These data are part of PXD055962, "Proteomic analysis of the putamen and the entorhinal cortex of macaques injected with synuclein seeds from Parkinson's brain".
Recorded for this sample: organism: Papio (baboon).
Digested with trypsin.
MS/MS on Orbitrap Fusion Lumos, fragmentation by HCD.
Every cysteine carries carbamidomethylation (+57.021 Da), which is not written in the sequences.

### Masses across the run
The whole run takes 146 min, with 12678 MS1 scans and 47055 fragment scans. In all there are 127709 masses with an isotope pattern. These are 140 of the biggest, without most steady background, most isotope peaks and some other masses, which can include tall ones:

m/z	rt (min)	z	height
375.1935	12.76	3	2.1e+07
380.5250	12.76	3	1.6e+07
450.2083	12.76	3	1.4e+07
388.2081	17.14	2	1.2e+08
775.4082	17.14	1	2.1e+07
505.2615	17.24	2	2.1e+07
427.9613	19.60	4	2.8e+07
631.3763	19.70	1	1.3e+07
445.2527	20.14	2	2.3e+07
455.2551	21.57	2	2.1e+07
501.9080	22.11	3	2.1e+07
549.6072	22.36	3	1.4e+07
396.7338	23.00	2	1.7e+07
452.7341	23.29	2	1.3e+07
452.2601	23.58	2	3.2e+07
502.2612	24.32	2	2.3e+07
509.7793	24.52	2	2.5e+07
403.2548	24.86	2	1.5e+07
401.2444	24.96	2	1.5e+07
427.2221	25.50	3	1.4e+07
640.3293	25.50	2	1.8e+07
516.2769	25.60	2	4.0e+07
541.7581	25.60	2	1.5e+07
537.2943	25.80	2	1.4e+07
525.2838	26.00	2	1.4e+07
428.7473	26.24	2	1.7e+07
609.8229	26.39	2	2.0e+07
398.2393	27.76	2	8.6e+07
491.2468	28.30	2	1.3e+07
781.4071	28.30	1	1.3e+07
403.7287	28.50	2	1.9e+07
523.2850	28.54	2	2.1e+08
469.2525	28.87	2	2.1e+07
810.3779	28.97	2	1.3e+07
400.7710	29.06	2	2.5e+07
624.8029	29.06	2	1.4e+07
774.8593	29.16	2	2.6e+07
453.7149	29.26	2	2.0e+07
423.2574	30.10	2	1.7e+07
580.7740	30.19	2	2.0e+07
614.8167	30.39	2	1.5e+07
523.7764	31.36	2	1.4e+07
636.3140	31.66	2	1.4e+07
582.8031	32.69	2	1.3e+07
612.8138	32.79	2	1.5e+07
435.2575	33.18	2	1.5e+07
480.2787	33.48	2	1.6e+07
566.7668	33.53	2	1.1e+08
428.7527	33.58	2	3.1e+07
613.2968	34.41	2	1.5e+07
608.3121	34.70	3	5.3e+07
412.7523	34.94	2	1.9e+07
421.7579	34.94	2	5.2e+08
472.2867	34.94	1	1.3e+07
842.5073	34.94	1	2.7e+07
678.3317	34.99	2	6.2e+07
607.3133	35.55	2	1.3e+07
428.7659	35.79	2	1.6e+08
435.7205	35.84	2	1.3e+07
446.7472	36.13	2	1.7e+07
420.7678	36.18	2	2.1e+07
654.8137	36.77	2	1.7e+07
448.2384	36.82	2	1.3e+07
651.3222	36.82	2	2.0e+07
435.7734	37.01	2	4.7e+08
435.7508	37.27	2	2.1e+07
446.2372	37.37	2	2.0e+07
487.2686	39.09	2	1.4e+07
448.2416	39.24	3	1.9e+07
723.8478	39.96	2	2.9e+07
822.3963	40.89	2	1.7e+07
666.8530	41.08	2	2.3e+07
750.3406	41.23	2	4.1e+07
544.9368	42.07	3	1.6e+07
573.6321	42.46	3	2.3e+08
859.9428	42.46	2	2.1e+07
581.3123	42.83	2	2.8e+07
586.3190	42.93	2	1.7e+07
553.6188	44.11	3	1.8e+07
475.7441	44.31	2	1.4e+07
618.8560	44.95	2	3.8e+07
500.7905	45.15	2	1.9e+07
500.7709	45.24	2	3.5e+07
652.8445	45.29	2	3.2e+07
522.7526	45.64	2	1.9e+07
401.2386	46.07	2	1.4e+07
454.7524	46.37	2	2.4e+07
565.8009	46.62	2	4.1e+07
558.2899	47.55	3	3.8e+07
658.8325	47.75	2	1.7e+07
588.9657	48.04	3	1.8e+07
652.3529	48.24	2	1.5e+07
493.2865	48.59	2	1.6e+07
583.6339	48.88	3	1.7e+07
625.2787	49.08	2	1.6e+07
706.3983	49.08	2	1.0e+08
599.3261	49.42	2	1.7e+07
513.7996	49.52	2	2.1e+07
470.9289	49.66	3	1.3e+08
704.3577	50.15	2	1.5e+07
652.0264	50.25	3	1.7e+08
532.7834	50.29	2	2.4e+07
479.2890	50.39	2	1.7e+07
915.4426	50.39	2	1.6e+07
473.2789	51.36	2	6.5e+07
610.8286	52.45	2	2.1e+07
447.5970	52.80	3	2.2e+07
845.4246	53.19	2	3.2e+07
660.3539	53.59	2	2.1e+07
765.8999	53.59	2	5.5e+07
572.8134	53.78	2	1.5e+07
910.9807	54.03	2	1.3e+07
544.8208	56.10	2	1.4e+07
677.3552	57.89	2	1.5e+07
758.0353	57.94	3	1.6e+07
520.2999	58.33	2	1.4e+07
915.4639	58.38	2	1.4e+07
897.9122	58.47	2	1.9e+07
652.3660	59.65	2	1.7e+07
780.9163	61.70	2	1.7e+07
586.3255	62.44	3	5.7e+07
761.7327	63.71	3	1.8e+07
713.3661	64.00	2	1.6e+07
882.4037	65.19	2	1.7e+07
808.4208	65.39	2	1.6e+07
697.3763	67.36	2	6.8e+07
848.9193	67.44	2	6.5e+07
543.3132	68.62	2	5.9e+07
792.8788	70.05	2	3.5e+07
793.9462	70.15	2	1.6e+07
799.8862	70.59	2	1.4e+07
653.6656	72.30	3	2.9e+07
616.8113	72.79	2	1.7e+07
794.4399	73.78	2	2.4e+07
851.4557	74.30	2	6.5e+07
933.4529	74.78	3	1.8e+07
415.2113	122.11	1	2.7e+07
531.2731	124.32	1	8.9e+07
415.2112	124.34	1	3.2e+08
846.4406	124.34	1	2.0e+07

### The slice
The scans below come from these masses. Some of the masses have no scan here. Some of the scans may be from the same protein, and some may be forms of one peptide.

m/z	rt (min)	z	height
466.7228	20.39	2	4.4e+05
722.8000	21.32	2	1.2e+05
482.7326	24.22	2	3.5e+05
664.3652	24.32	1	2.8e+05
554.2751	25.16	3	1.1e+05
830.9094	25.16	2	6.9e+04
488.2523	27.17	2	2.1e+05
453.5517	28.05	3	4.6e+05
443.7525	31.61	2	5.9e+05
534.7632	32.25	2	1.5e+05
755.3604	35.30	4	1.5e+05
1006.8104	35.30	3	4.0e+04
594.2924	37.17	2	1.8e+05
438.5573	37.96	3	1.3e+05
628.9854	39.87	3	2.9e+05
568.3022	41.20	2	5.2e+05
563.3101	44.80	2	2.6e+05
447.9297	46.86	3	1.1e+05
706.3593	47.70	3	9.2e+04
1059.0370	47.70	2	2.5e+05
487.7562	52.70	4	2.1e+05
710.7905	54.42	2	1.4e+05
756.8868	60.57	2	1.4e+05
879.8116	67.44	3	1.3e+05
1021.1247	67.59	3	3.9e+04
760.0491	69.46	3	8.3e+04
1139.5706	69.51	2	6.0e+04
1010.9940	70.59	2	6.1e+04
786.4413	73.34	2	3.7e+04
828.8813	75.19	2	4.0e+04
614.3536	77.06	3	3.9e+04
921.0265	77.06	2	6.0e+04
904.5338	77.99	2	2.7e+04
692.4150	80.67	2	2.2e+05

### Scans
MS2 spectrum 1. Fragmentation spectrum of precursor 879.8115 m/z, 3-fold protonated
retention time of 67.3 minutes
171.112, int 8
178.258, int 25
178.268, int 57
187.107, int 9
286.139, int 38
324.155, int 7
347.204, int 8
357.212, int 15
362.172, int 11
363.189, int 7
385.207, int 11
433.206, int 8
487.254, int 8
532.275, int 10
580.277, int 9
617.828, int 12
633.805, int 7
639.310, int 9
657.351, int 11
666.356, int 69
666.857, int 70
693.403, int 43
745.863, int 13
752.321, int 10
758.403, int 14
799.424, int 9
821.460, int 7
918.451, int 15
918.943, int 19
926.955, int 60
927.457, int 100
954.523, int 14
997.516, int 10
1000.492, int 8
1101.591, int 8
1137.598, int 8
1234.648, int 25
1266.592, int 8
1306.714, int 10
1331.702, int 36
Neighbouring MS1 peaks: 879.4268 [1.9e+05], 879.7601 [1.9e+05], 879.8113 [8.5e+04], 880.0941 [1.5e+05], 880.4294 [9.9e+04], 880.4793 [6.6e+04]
Assignments: 693.403 (y7), 347.204 (y7^2), 821.460 (y8), 1137.598 (y11), 1234.648 (y12), 617.828 (y12^2), 1331.702 (y13), 666.356 (y13^2), 799.424 (b8), 997.516 (b10), 1306.714 (b13), 657.351 (y13-18^2), 286.139 (PTS internal), 639.310 (PPTSQQ internal), 666.857 (y13^2 13C)
Match: LLEGSLGEPTPVLPPTSQQPPVGAPR [good, 90%]
From: Zinc finger piccolo-type domain-containing protein (A0A8I5N092, Papio anubis)

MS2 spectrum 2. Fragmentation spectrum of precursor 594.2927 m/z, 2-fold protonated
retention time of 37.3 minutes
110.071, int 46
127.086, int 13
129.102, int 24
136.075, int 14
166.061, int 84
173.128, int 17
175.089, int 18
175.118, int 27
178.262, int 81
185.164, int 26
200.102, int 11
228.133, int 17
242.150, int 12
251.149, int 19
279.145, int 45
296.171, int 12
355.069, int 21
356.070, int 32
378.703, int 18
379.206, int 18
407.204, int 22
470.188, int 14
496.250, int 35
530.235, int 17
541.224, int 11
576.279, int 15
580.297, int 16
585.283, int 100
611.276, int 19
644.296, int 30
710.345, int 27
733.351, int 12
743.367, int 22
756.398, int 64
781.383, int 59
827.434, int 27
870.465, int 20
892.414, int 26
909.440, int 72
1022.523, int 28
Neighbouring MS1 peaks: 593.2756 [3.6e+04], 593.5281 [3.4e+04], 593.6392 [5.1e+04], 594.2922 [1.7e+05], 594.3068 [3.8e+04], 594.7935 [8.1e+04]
Assignments: 175.118 (y1), 496.250 (y4), 611.276 (y5), 710.345 (y6), 781.383 (y7), 909.440 (y8), 1022.523 (y9), 166.061 (b1), 279.145 (b2), 407.204 (b3), 892.414 (y8-17), 251.149 (a2), 379.206 (a3), 585.283 (prec-18^2), 200.102 (QA internal), 242.150 (LQ internal), 110.071 (imm. H), 136.075 (imm. Y)
Match: (+27.99)-HLQAVDYASR [good, 85%]
From: Synaptic vesicle glycoprotein 2A (SV2A, A0A096NYL0, Papio anubis)

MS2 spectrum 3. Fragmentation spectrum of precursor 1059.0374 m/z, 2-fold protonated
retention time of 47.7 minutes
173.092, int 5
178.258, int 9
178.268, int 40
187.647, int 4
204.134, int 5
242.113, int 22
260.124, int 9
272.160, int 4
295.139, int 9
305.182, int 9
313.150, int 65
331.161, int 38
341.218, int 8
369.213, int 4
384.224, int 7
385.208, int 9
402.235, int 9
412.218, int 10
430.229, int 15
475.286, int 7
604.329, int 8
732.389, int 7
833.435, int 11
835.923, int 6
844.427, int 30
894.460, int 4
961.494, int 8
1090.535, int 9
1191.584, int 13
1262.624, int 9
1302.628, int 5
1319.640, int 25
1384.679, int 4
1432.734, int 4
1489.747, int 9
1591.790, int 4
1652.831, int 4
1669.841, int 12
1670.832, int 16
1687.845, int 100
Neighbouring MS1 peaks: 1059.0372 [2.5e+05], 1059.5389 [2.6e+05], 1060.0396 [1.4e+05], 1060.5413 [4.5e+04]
Assignments: 204.134 (y2), 305.182 (y3), 475.286 (y5), 604.329 (y6), 732.389 (y7), 833.435 (y8), 961.494 (y9), 1090.535 (y10), 1191.584 (y11), 1262.624 (y12), 1319.640 (y13), 1432.734 (y14), 1489.747 (y15), 1687.845 (y17), 844.427 (y17^2), 260.124 (b3), 331.161 (b4), 430.229 (b5), 1669.841 (y17-18), 1670.832 (y17-17), 242.113 (b3-18), 313.150 (b4-18), 412.218 (b5-18), 402.235 (a5), 173.092 (AT internal), 272.160 (TAV internal), 369.213 (TAVP internal)
Match: SATAVPTGLGATEQTQEGLTGK [firm, 99%]
From: Zinc finger piccolo-type domain-containing protein (A0A8I5N092, Papio anubis)

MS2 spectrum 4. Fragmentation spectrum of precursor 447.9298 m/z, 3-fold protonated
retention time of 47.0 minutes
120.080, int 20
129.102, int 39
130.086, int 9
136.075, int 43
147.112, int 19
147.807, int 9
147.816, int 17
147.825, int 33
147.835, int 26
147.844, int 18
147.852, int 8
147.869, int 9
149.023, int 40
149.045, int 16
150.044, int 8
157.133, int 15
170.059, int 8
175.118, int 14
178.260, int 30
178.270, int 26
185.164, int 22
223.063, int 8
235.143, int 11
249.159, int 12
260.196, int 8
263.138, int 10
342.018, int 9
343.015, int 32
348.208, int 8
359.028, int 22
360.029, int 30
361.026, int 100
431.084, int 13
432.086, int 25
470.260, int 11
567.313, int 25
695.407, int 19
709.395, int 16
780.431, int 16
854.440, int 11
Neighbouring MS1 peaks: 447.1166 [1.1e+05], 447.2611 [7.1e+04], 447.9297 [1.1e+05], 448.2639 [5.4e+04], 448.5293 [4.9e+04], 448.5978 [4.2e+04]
Assignments: -
Match: no peptide assigned

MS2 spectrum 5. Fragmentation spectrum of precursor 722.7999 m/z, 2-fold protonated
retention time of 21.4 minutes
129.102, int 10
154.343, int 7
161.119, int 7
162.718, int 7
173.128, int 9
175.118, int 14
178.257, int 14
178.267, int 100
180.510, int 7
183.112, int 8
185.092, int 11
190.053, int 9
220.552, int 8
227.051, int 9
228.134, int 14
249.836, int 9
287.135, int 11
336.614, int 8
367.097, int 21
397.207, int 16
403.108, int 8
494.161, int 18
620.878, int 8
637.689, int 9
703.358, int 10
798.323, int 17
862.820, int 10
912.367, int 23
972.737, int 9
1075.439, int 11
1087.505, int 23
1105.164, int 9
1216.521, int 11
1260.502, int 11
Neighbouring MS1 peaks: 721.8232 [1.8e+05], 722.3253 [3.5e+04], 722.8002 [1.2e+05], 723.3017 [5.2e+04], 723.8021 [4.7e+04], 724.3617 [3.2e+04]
Assignments: 175.118 (y1), 798.323 (y6), 912.367 (y7), 1075.439 (y8), 1260.502 (y10), 185.092 (b2), 228.134 (a3)
Match: SPANYNTCTTCR [good, 90%]
From: Zinc finger piccolo-type domain-containing protein (A0A8I5N092, Papio anubis)

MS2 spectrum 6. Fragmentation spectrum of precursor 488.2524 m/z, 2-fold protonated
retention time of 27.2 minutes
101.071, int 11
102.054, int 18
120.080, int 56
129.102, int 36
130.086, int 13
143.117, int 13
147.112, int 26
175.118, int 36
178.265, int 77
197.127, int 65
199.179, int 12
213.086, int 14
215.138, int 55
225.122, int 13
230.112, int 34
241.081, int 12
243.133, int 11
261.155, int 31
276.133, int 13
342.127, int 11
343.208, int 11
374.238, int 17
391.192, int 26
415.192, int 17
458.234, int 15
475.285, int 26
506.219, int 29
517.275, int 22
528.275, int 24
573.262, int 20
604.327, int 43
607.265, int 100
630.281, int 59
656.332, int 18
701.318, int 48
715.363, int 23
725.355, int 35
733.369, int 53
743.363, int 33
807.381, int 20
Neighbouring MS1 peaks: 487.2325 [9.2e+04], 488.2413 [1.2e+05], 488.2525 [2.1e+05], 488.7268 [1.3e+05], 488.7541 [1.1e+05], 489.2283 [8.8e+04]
Assignments: 147.112 (y1), 261.155 (y2), 374.238 (y3), 475.285 (y4), 604.327 (y5), 733.369 (y6), 243.133 (b2), 129.102 (y1-18), 130.086 (y1-17), 225.122 (b2-18), 102.054 (a1), 215.138 (a2)
Match: ELEETLNK [firm, 99%]
From: CLIP-associating protein 1 (CLASP2, A0A2I3MS40, Papio anubis)

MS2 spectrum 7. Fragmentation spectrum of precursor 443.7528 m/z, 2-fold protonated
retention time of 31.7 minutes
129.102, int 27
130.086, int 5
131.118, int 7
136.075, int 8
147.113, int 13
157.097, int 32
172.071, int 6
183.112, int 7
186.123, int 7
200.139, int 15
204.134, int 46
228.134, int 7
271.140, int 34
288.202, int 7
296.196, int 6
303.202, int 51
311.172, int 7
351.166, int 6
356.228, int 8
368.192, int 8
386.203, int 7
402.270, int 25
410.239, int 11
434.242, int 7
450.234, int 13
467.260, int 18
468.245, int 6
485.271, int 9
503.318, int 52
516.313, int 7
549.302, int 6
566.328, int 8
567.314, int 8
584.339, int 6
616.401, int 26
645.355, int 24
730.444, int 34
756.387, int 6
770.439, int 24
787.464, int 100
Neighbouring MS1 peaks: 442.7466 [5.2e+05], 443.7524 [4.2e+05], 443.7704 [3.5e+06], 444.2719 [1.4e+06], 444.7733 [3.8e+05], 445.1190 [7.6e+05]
Assignments: 288.202 (y2), 516.313 (y4), 645.355 (y5), 756.387 (y6-17)
Match: LQEVEIR [good, 90%]
From: Homer protein homolog 1 (HOMER1, A0A2I3MSS7, Papio anubis)
Probably co-isolated: VGNLTVVGK, charge 2, m/z 443.77; its peaks: 147.113 (y1), 157.097 (b2), 204.134 (y2), 271.140 (b3), 303.202 (y3), 402.270 (y4), 485.271 (b5), 503.318 (y5), 584.339 (b6), 616.401 (y6), 730.444 (y7), 787.464 (y8)

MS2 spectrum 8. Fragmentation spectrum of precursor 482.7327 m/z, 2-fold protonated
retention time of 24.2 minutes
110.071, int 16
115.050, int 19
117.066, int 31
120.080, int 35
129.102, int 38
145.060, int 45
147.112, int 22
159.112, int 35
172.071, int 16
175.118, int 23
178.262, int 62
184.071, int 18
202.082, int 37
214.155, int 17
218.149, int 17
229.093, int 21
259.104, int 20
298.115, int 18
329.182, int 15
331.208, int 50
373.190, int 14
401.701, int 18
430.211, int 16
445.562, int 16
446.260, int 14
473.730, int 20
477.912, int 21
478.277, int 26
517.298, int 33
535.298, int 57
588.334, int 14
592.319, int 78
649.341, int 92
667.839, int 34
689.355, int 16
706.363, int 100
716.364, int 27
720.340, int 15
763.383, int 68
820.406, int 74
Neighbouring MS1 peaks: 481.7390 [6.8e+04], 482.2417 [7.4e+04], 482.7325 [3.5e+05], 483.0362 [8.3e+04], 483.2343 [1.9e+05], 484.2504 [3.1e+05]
Assignments: 331.208 (y3), 478.277 (y4), 535.298 (y5), 592.319 (y6), 649.341 (y7), 706.363 (y8), 763.383 (y9), 820.406 (y10), 145.060 (b2), 202.082 (b3), 259.104 (b4), 184.071 (b3-18), 298.115 (b5-18), 117.066 (a2), 473.730 (prec-18^2), 115.050 (GG internal), 172.071 (GGG internal), 229.093 (GGGG internal), 120.080 (imm. F)
Match: SGGGGGGGFGRV [firm, 99%]
From: Keratin, type II cytoskeletal 5 (KRT5, P13647, Homo sapiens) (or a close relative), a common contaminant

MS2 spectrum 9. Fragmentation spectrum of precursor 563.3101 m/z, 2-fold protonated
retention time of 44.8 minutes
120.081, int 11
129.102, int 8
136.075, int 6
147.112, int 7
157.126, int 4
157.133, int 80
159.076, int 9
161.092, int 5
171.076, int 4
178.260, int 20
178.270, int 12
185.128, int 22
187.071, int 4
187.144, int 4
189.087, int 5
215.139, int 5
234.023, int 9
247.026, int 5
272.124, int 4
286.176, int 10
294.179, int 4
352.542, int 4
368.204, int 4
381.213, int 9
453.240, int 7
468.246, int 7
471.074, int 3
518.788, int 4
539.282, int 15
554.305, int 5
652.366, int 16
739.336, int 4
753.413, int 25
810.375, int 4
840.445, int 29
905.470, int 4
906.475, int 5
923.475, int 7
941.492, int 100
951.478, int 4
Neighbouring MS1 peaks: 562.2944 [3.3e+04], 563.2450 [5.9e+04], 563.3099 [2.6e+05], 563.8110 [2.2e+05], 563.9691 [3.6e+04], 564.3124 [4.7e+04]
Assignments: 147.112 (y1), 294.179 (y2), 381.213 (y3), 468.246 (y4), 539.282 (y5), 652.366 (y6), 753.413 (y7), 840.445 (y8), 941.492 (y9), 185.128 (b2), 286.176 (b3), 129.102 (y1-18), 368.204 (y7-18^2), 923.475 (y9-18), 518.788 (y10-18^2), 157.133 (a2), 554.305 (prec-18^2), 159.076 (AS internal), 161.092 (TS-28 internal), 171.076 (TS-18 internal), 187.144 (IT-28 internal), 189.087 (TS internal), 215.139 (IT internal), 120.081 (imm. F)
Match: AITSTLASSFK [firm, 99%]
From: Glutamate receptor (GRIN1, A0A096NWP3, Papio anubis)

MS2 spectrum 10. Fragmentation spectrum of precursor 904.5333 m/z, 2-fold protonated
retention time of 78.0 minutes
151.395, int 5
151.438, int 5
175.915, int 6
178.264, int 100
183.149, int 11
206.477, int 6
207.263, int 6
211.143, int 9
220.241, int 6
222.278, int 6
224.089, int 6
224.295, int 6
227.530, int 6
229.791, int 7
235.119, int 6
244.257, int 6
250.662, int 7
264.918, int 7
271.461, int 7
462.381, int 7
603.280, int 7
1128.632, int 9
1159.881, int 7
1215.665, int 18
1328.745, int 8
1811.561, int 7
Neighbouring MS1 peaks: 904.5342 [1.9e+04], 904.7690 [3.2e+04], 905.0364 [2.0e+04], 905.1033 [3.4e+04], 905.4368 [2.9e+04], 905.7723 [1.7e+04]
Assignments: 1128.632 (y11), 1215.665 (y12), 1328.745 (y13)
Match: VAVPLLSSGGQVAVLELR [tentative, 60%]
From: Coronin (CORO7, A0A2I3N8L6, Papio anubis), if the peptide is right

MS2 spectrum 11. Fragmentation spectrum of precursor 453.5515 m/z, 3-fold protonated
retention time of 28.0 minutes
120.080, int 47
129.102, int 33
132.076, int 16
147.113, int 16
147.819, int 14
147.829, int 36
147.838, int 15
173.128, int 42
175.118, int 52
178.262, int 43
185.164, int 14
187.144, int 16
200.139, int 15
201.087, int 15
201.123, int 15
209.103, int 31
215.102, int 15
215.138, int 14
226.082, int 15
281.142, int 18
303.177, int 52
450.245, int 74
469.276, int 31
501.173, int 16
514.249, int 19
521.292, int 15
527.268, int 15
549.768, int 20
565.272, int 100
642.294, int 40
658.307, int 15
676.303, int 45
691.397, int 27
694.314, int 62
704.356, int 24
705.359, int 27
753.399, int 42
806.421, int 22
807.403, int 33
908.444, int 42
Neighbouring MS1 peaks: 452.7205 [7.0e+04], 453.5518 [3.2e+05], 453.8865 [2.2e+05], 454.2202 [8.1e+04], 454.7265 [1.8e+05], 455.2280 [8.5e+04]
Assignments: 175.118 (y1), 303.177 (y2), 450.245 (y3), 565.272 (y4), 694.314 (y5), 807.403 (y6), 908.444 (y7), 676.303 (y5-18), 514.249 (y8-18^2), 549.768 (y9-18^2), 226.082 (b2-17), 187.144 (TL-28 internal), 209.103 (AH internal), 215.138 (TL internal), 120.080 (imm. F)
Match: NQAHTLEDFQR [firm, 99%]
From: 3-hydroxyacyl-CoA dehydrogenase type-2 (HSD17B10, A0A096NBK4, Papio anubis)

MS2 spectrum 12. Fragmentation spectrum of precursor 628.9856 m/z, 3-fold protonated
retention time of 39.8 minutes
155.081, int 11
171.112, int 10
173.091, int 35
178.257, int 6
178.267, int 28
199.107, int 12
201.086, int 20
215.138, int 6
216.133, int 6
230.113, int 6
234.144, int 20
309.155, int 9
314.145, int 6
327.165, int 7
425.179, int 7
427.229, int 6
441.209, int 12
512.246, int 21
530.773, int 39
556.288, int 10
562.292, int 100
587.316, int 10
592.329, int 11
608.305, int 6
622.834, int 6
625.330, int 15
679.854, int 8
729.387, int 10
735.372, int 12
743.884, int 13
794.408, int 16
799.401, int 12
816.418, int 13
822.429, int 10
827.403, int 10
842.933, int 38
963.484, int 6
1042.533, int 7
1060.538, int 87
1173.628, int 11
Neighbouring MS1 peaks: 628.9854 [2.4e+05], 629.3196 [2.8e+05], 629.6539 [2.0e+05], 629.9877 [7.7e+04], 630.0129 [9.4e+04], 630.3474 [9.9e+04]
Assignments: 234.144 (y2), 592.329 (y6), 729.387 (y7), 816.418 (y8), 963.484 (y9), 1060.538 (y10), 530.773 (y10^2), 1173.628 (y11), 587.316 (y11^2), 622.834 (y12^2), 679.854 (y13^2), 743.884 (y14^2), 794.408 (y15^2), 842.933 (y16^2), 562.292 (y16^3), 201.086 (b2), 216.133 (y2-18), 1042.533 (y10-18), 735.372 (y14-17^2), 173.091 (a2), 171.112 (PT-28 internal), 199.107 (PT internal), 230.113 (TQ internal), 309.155 (PTQ-18 internal), 314.145 (QNA internal), 327.165 (PTQ internal), 427.229 (QNAL internal), 441.209 (PTQN internal), 512.246 (PTQNA internal), 625.330 (PTQNAL internal)
Match: AEPTQNALPFSHSSAISK [firm, 99%]
From: Homer protein homolog 1 (HOMER1, A0A2I3MSS7, Papio anubis)

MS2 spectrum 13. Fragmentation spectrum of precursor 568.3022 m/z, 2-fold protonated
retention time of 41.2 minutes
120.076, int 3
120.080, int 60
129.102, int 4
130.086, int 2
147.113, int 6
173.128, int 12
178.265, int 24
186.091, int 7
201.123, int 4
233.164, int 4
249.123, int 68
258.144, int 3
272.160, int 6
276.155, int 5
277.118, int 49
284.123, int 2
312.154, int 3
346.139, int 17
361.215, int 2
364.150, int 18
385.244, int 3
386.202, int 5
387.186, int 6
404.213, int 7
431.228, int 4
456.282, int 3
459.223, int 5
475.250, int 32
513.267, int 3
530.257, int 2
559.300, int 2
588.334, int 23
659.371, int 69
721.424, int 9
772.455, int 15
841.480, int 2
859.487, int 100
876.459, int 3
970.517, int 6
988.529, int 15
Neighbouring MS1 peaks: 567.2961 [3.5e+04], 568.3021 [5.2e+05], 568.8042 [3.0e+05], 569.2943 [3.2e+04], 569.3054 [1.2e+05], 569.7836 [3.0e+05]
Assignments: 147.113 (y1), 276.155 (y2), 404.213 (y3), 475.250 (y4), 588.334 (y5), 659.371 (y6), 772.455 (y7), 859.487 (y8), 988.529 (y9), 277.118 (b2), 364.150 (b3), 129.102 (y1-18), 130.086 (y1-17), 258.144 (y2-18), 386.202 (y3-18), 387.186 (y3-17), 841.480 (y8-18), 970.517 (y9-18), 346.139 (b3-18), 459.223 (b4-18), 530.257 (b5-18), 249.123 (a2), 559.300 (prec-18^2), 173.128 (SI-28 internal), 201.123 (SI internal), 272.160 (SIA internal), 385.244 (SIAI internal), 120.080 (imm. F)
Match: FESIAIAQEK [firm, 99%]
From: Transmembrane protein 65 (TMEM65, A0A096N0D0, Papio anubis)

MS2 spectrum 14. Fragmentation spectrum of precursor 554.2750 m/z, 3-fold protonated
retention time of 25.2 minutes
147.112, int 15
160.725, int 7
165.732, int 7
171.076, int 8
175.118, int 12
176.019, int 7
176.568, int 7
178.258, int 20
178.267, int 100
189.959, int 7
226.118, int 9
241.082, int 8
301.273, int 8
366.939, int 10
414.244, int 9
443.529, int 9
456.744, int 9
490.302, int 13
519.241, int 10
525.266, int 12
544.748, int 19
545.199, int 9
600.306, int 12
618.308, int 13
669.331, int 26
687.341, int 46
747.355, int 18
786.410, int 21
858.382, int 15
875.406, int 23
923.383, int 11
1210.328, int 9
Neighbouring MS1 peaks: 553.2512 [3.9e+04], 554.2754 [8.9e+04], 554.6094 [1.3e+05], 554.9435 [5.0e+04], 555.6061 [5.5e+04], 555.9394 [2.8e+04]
Assignments: 147.112 (y1), 519.241 (y4), 618.308 (y5), 747.355 (y6), 875.406 (y7), 414.244 (b4), 600.306 (b6), 687.341 (b7), 786.410 (b8), 858.382 (y7-17), 669.331 (b7-18)
Match: RGTVEGSVQEVQEDK [firm, 99%]
From: PHD finger protein 24 (PHF24, A0A096P197, Papio anubis)

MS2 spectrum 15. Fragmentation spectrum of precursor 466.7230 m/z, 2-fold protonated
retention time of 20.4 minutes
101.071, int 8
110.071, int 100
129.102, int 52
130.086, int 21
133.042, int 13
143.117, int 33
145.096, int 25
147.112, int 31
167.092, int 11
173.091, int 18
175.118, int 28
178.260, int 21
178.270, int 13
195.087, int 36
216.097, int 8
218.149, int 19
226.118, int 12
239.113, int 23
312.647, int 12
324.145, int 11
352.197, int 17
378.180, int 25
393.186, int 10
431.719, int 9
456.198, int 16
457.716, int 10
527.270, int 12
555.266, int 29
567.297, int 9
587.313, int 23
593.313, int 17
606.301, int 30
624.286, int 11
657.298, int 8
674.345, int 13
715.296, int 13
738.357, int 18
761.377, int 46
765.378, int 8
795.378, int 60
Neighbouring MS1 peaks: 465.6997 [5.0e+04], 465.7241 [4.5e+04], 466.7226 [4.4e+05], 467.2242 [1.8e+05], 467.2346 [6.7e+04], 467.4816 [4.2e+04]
Assignments: 147.112 (y1), 218.149 (y2), 378.180 (y3), 738.357 (y6), 795.378 (y7), 195.087 (b2), 456.198 (b4), 555.266 (b5), 715.296 (b6), 129.102 (y1-18), 130.086 (y1-17), 324.145 (b3-18), 167.092 (a2), 527.270 (a5), 457.716 (prec-18^2), 110.071 (imm. H), 133.042 (imm. C(cam))
Match: HGFNVCAK [firm, 99%]
From: Solute carrier family 12 member 5 (SLC12A5, A0A2I3LVB6, Papio anubis)

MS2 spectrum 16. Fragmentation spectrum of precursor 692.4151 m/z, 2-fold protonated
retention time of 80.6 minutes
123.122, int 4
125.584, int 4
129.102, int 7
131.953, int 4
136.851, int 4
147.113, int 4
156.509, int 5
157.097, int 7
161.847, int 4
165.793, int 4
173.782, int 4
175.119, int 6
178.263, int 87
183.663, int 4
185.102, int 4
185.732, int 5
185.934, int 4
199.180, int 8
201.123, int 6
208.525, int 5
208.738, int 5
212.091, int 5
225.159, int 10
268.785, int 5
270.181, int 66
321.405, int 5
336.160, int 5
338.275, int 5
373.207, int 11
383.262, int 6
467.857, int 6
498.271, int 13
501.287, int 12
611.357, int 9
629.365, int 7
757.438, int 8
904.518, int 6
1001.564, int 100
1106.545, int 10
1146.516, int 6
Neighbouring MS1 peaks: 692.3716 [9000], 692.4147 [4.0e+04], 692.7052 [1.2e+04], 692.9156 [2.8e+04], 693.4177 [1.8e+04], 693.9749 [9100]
Assignments: 147.113 (y1), 373.207 (y3), 757.438 (y7), 904.518 (y8), 1001.564 (y9), 501.287 (y9^2), 157.097 (b2), 270.181 (b3), 383.262 (b4), 129.102 (a2), 201.123 (LS internal), 629.365 (PFALSL internal)
Match: GVLIPFALSLPEK [firm, 99%]
From: Kelch repeat and BTB domain containing 11 (KBTBD11, A0A2I3MDD5, Papio anubis)

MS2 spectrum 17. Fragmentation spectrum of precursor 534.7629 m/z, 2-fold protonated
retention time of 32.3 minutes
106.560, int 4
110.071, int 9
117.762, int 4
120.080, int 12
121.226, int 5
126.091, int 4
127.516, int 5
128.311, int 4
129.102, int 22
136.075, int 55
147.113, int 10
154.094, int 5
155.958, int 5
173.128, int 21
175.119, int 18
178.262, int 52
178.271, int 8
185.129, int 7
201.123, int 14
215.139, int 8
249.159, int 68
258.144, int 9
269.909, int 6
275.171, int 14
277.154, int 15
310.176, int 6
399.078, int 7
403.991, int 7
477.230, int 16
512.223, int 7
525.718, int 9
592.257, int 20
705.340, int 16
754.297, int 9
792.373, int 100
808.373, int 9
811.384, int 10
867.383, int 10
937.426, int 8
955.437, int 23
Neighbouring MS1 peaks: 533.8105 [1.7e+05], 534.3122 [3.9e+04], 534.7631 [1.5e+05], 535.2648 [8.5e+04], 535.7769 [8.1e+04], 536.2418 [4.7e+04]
Assignments: 147.113 (y1), 275.171 (y2), 477.230 (y4), 592.257 (y5), 705.340 (y6), 792.373 (y7), 955.437 (y8), 277.154 (b2), 129.102 (y1-18), 258.144 (y2-17), 937.426 (y8-18), 249.159 (a2), 173.128 (SL-28 internal), 201.123 (SL internal), 136.075 (imm. Y)
Match: LYSLDSDQK [firm, 99%]
From: AP-3 complex subunit beta (AP3B2, A0A2I3N6W2, Papio anubis)

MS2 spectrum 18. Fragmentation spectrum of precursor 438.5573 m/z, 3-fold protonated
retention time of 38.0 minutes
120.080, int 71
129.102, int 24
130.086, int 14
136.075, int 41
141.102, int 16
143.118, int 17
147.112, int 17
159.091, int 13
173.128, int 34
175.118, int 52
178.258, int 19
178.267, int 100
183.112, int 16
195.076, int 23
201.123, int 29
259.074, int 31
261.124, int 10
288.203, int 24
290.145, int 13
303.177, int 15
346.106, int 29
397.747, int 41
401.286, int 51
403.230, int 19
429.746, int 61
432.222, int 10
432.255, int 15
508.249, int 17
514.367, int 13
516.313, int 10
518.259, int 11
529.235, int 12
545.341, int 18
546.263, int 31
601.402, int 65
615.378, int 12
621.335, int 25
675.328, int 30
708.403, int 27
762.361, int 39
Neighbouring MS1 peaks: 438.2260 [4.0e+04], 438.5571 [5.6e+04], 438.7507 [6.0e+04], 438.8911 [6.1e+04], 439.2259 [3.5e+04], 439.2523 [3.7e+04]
Assignments: 175.118 (y1), 303.177 (y2), 432.222 (y3), 546.263 (y4), 508.249 (b5), 621.335 (b6), 529.235 (y4-17), 120.080 (imm. F)
Match: EHLAGLFNEQR [firm, 99%]
From: Hypoxia up-regulated protein 1 (HYOU1, A0A096N338, Papio anubis)

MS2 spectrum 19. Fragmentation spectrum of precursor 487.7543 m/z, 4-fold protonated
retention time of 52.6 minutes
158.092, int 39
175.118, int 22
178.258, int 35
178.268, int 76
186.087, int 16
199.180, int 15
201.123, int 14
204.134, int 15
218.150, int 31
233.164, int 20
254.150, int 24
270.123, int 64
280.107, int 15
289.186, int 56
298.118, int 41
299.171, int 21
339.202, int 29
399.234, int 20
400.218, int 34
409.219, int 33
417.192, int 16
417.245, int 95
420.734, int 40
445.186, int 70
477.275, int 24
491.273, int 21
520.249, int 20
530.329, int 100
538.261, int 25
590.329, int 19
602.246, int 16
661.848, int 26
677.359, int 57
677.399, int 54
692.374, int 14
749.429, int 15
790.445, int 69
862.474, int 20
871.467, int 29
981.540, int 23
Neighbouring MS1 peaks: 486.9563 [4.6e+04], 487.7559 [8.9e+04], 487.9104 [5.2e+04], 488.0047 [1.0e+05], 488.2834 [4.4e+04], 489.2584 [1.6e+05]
Assignments: -
Match: none found

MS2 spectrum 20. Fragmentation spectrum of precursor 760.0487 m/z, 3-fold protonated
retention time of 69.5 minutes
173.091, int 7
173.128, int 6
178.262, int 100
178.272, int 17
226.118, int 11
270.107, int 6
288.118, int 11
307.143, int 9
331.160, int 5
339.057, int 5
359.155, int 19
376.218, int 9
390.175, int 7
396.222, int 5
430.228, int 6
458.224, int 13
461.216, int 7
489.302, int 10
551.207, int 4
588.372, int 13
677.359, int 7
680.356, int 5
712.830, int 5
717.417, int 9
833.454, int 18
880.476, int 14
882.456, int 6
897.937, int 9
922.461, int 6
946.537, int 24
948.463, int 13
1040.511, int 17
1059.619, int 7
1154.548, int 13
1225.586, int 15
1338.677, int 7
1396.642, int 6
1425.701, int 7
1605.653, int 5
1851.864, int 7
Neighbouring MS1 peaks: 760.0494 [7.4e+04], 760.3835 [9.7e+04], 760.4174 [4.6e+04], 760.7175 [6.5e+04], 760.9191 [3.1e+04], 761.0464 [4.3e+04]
Assignments: 376.218 (y4), 489.302 (y5), 588.372 (y6), 717.417 (y7), 880.476 (y8), 1040.511 (y9), 1154.548 (y10), 1225.586 (y11), 1338.677 (y12), 1425.701 (y13), 882.456 (y16^2), 173.091 (b2), 288.118 (b3), 359.155 (b4), 458.224 (b5), 270.107 (b3-18), 922.461 (b10-18), 331.160 (a4), 430.228 (a5), 396.222 (GPQL internal)
Match: ATDAVGPQLSLANCYEVLSAAK [firm, 99%]
From: Kelch repeat and BTB domain containing 11 (KBTBD11, A0A2I3MDD5, Papio anubis)
Probably co-isolated: FGANAILGVSLAVCK, charge 2, m/z 760.42; its peaks: 307.143 (y2), 390.175 (b4), 461.216 (b5), 677.359 (y6), 833.454 (y8), 946.537 (y9), 1059.619 (y10)

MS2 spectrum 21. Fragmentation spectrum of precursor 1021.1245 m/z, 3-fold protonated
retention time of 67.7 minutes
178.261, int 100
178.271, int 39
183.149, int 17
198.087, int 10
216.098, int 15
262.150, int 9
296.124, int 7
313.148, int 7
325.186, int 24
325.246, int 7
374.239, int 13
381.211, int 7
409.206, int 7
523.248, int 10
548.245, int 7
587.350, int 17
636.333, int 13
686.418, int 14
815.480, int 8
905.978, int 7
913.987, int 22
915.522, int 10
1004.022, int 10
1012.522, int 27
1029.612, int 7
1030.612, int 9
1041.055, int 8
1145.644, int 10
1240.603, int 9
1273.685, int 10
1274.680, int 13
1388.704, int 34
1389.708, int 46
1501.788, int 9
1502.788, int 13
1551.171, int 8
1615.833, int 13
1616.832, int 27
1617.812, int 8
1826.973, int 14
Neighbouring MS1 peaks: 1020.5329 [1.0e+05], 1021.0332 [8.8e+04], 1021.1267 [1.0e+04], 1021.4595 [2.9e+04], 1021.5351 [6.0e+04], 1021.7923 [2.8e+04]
Assignments: -
Match: no peptide assigned
Some peaks fit a peptide that may have been co-isolated: QSPINIDEDLTQVNVNLK, charge 2, m/z 1020.53; its peaks: 216.098 (b2), 313.148 (b3), 374.239 (y3), 587.350 (y5), 686.418 (y6), 915.522 (y8)

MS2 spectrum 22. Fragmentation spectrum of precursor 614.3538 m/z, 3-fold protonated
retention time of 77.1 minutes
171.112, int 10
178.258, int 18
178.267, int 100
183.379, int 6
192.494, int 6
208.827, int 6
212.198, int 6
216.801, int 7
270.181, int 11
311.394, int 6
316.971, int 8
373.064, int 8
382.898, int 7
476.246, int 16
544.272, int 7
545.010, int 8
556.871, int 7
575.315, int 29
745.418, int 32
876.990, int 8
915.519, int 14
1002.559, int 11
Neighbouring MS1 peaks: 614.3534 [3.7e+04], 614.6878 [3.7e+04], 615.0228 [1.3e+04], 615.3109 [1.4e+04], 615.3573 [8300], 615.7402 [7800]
Assignments: 476.246 (y4), 575.315 (y5), 745.418 (y7), 915.519 (y9), 1002.559 (y10), 171.112 (b2), 270.181 (b3)
Match: GLVAVITGGASGLGLVTAER [good, 90%]
From: 3-hydroxyacyl-CoA dehydrogenase type-2 (HSD17B10, A0A096NBK4, Papio anubis)

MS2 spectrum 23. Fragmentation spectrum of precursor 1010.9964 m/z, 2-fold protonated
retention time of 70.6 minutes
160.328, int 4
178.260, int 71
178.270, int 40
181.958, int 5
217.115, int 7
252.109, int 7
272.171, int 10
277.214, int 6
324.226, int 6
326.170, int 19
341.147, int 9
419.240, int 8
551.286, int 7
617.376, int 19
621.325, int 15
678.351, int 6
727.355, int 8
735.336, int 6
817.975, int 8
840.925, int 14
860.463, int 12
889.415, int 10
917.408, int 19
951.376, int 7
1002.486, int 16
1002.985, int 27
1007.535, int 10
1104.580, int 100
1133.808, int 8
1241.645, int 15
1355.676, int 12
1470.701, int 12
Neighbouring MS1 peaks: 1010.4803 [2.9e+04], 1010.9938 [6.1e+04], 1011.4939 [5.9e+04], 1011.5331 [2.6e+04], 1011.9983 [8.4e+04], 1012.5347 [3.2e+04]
Assignments: 272.171 (y2), 419.240 (y3), 617.376 (y5), 860.463 (y8), 1007.535 (y9), 1104.580 (y10), 1241.645 (y11), 621.325 (y11^2), 1355.676 (y12), 678.351 (y12^2), 1470.701 (y13), 840.925 (y15^2), 341.147 (b4), 551.286 (b6), 917.408 (b9), 727.355 (y13-17^2), 889.415 (a9), 1002.486 (prec-17^2), 252.109 (NH internal), 326.170 (PID internal), 1002.985 (prec-17^2 13C)
Match: VN(-17.03)GSPIDNHPFAGDVVFPR [fair, 70%]
From: Neural cell adhesion molecule L1-like protein (CHL1, A0A096N2A7, Papio anubis), if the peptide is right

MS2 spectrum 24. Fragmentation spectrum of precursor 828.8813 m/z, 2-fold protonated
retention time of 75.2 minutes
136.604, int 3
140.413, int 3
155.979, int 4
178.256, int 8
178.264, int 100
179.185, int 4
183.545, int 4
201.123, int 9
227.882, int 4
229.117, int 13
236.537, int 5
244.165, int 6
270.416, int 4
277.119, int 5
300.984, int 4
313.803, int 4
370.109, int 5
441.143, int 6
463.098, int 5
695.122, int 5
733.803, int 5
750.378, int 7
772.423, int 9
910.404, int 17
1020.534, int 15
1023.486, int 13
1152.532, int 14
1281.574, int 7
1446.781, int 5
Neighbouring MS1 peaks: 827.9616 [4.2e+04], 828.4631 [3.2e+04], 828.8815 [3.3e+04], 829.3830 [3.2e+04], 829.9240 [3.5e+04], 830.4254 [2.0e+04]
Assignments: 750.378 (y6), 910.404 (y7), 1023.486 (y8), 1152.532 (y9), 1281.574 (y10), 229.117 (b2), 201.123 (a2)
Match: VEFEELCADLFER [firm, 99%]
From: Hypoxia up-regulated protein 1 (HYOU1, A0A096N338, Papio anubis)

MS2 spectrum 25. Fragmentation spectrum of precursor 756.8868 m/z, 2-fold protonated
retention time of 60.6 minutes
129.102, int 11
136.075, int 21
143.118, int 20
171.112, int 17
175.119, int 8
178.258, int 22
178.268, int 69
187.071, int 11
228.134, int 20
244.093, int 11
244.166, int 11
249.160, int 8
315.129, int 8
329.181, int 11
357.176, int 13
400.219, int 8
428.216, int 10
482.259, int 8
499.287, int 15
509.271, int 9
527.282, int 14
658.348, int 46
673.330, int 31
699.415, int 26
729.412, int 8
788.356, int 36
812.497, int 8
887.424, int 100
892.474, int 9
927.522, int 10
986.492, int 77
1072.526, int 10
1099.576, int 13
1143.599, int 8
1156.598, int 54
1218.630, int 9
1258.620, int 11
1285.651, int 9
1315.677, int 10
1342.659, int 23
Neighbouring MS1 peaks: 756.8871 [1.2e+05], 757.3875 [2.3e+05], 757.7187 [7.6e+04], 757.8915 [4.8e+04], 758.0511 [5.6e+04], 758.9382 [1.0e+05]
Assignments: 175.119 (y1), 673.330 (y5), 788.356 (y6), 887.424 (y7), 986.492 (y8), 1099.576 (y9), 1156.598 (y10), 1285.651 (y11), 1342.659 (y12), 171.112 (b2), 228.134 (b3), 357.176 (b4), 527.282 (b6), 509.271 (b6-18), 143.118 (a2), 329.181 (a4), 499.287 (a6), 187.071 (GE internal), 244.093 (GEG internal), 315.129 (AGEG internal), 136.075 (imm. Y)
Match: VAGEGLVVDYTFSR [firm, 99%]
From: AP-3 complex subunit beta (AP3B2, A0A2I3N6W2, Papio anubis)

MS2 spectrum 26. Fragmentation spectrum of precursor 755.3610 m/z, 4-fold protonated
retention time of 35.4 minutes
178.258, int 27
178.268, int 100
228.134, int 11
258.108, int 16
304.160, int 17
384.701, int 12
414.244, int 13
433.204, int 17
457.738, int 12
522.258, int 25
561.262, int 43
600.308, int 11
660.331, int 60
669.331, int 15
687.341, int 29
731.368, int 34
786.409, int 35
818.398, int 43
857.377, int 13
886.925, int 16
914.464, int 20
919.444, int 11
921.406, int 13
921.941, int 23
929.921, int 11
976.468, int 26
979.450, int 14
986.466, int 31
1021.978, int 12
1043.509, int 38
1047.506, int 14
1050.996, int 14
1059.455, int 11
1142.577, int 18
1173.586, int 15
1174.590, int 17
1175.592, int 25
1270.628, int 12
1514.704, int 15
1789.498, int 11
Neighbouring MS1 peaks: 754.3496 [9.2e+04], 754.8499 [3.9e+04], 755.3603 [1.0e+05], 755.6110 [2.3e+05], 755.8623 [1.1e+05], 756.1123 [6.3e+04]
Against scan 14, the neutral mass is about 1357.61 Da heavier. Recurring here: scan 14's b4, b6, b7 and b8.
Assignments: 304.160 (y2), 433.204 (y3), 561.262 (y4), 660.331 (y5), 731.368 (y6), 818.398 (y7), 919.444 (y8), 976.468 (y9), 1047.506 (y10), 414.244 (b4), 600.308 (b6), 687.341 (b7), 786.409 (b8), 914.464 (b9), 457.738 (b9^2), 1043.509 (b10), 522.258 (b10^2), 1142.577 (b11), 1270.628 (b12), 1514.704 (b14), 921.941 (b17^2), 986.466 (b18^2), 1021.978 (b19^2), 929.921 (y17-18^2), 979.450 (y18-18^2), 669.331 (b7-18), 384.701 (b8-18^2), 228.134 (VQ internal), 258.108 (QE internal)
Match: RGTVEGSVQEVQEDKEAEAGTSAVQEER [firm, 99%]
From: PHD finger protein 24 (PHF24, A0A096P197, Papio anubis)

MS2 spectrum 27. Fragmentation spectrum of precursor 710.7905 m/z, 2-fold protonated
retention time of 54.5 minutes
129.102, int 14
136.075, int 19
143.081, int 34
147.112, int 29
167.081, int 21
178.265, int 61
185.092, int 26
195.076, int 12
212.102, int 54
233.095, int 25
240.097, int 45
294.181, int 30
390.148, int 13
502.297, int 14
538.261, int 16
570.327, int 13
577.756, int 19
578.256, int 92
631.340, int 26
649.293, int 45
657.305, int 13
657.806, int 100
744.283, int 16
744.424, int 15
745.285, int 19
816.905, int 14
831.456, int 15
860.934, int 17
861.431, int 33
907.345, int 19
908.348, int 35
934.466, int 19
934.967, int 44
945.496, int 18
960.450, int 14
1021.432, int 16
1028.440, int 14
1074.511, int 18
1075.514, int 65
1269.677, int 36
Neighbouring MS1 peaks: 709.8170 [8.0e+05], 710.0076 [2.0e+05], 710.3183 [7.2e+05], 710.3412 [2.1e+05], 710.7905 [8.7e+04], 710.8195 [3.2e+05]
Assignments: 1028.440 (y8), 136.075 (imm. Y)
Match: NDYCCFAAFPR [tentative, 60%]
From: Neural cell adhesion molecule L1-like protein (CHL1, A0A096N2A7, Papio anubis), if the peptide is right
Probably co-isolated: EMFAQDHPQVNSLEEVVR, charge 3, m/z 710.01; its peaks: 502.297 (y4), 631.340 (y5), 744.424 (y6), 831.456 (y7), 945.496 (y8), 1269.677 (y11)

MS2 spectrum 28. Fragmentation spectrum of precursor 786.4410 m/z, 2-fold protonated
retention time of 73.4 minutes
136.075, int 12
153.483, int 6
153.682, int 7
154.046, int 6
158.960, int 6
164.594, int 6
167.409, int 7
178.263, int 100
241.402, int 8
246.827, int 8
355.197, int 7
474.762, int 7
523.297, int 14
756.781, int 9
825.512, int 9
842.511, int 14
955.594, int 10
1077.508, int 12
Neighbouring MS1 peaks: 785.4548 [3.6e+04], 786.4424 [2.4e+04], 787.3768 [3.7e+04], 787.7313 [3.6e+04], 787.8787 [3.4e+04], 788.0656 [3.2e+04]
Assignments: 842.511 (y8), 955.594 (y9), 136.075 (imm. Y)
Match: YAPDGILGLQLINGK [tentative, 60%]
From: Glutamate receptor (GRIN1, A0A096NWP3, Papio anubis), if the peptide is right

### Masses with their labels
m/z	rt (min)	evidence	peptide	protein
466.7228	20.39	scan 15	HGFNVCAK	SLC12A5
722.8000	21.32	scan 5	SPANYNTCTTCR	Zinc finger piccolo-type domain-containing protein (A0A8I5N092)
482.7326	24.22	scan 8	SGGGGGGGFGRV	KRT5 of Homo sapiens (or a close relative), a contaminant
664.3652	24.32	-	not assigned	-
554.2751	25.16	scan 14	RGTVEGSVQEVQEDK	PHF24
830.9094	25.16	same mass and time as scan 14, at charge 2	RGTVEGSVQEVQEDK	PHF24
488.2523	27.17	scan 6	ELEETLNK	CLASP2
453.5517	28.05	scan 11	NQAHTLEDFQR	HSD17B10
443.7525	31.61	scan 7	LQEVEIR	HOMER1
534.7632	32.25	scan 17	LYSLDSDQK	AP3B2
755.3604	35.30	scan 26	RGTVEGSVQEVQEDKEAEAGTSAVQEER	PHF24
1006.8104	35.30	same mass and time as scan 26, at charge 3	RGTVEGSVQEVQEDKEAEAGTSAVQEER	PHF24
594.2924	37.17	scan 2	(+27.99)-HLQAVDYASR	SV2A
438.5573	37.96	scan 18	EHLAGLFNEQR	HYOU1
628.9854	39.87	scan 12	AEPTQNALPFSHSSAISK	HOMER1
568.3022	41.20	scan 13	FESIAIAQEK	TMEM65
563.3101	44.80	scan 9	AITSTLASSFK	GRIN1
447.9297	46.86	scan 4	not assigned	-
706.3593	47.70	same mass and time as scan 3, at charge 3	SATAVPTGLGATEQTQEGLTGK	Zinc finger piccolo-type domain-containing protein (A0A8I5N092)
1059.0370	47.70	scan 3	SATAVPTGLGATEQTQEGLTGK	Zinc finger piccolo-type domain-containing protein (A0A8I5N092)
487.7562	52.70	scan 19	not assigned	-
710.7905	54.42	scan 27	NDYCCFAAFPR (uncertain)	CHL1, if the peptide is right
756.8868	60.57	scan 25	VAGEGLVVDYTFSR	AP3B2
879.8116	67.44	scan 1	LLEGSLGEPTPVLPPTSQQPPVGAPR	Zinc finger piccolo-type domain-containing protein (A0A8I5N092)
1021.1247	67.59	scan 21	not assigned	-
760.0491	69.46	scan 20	ATDAVGPQLSLANCYEVLSAAK	KBTBD11
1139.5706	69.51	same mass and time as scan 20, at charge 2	ATDAVGPQLSLANCYEVLSAAK	KBTBD11
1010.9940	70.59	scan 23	VN(-17.03)GSPIDNHPFAGDVVFPR (uncertain)	CHL1, if the peptide is right
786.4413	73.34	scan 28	YAPDGILGLQLINGK (uncertain)	GRIN1, if the peptide is right
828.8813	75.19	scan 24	VEFEELCADLFER	HYOU1
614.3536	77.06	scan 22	GLVAVITGGASGLGLVTAER	HSD17B10
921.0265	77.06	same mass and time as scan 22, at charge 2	GLVAVITGGASGLGLVTAER	HSD17B10
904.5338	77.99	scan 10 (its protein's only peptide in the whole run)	VAVPLLSSGGQVAVLELR (uncertain)	CORO7, if the peptide is right (rests on one peptide)
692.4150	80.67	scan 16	GVLIPFALSLPEK	KBTBD11

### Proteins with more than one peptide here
- Scans 1, 3 and 5: 3 peptides of Zinc finger piccolo-type domain-containing protein (A0A8I5N092, Papio anubis). These scans cover residues 107-128, 257-268 and 299-324 of its 440 residues.
- Scans 7 and 12: 2 peptides of Homer protein homolog 1 (HOMER1, A0A2I3MSS7, Papio anubis). These scans cover residues 164-181 and 291-297 of its 354 residues.
- Scans 11 and 22: 2 peptides of 3-hydroxyacyl-CoA dehydrogenase type-2 (HSD17B10, A0A096NBK4, Papio anubis). These scans cover residues 10-29 and 106-116 of its 261 residues.
- Scans 14 and 26: 2 peptides of PHD finger protein 24 (PHF24, A0A096P197, Papio anubis). These scans cover residues 99-126 of its 454 residues.
- Scans 16 and 20: 2 peptides of Kelch repeat and BTB domain containing 11 (KBTBD11, A0A2I3MDD5, Papio anubis). These scans cover residues 223-244 and 602-614 of its 623 residues.
- Scans 17 and 25: 2 peptides of AP-3 complex subunit beta (AP3B2, A0A2I3N6W2, Papio anubis). These scans cover residues 172-180 and 885-898 of its 1101 residues.
- Scans 18 and 24: 2 peptides of Hypoxia up-regulated protein 1 (HYOU1, A0A096N338, Papio anubis). These scans cover residues 281-291 and 346-358 of its 1011 residues.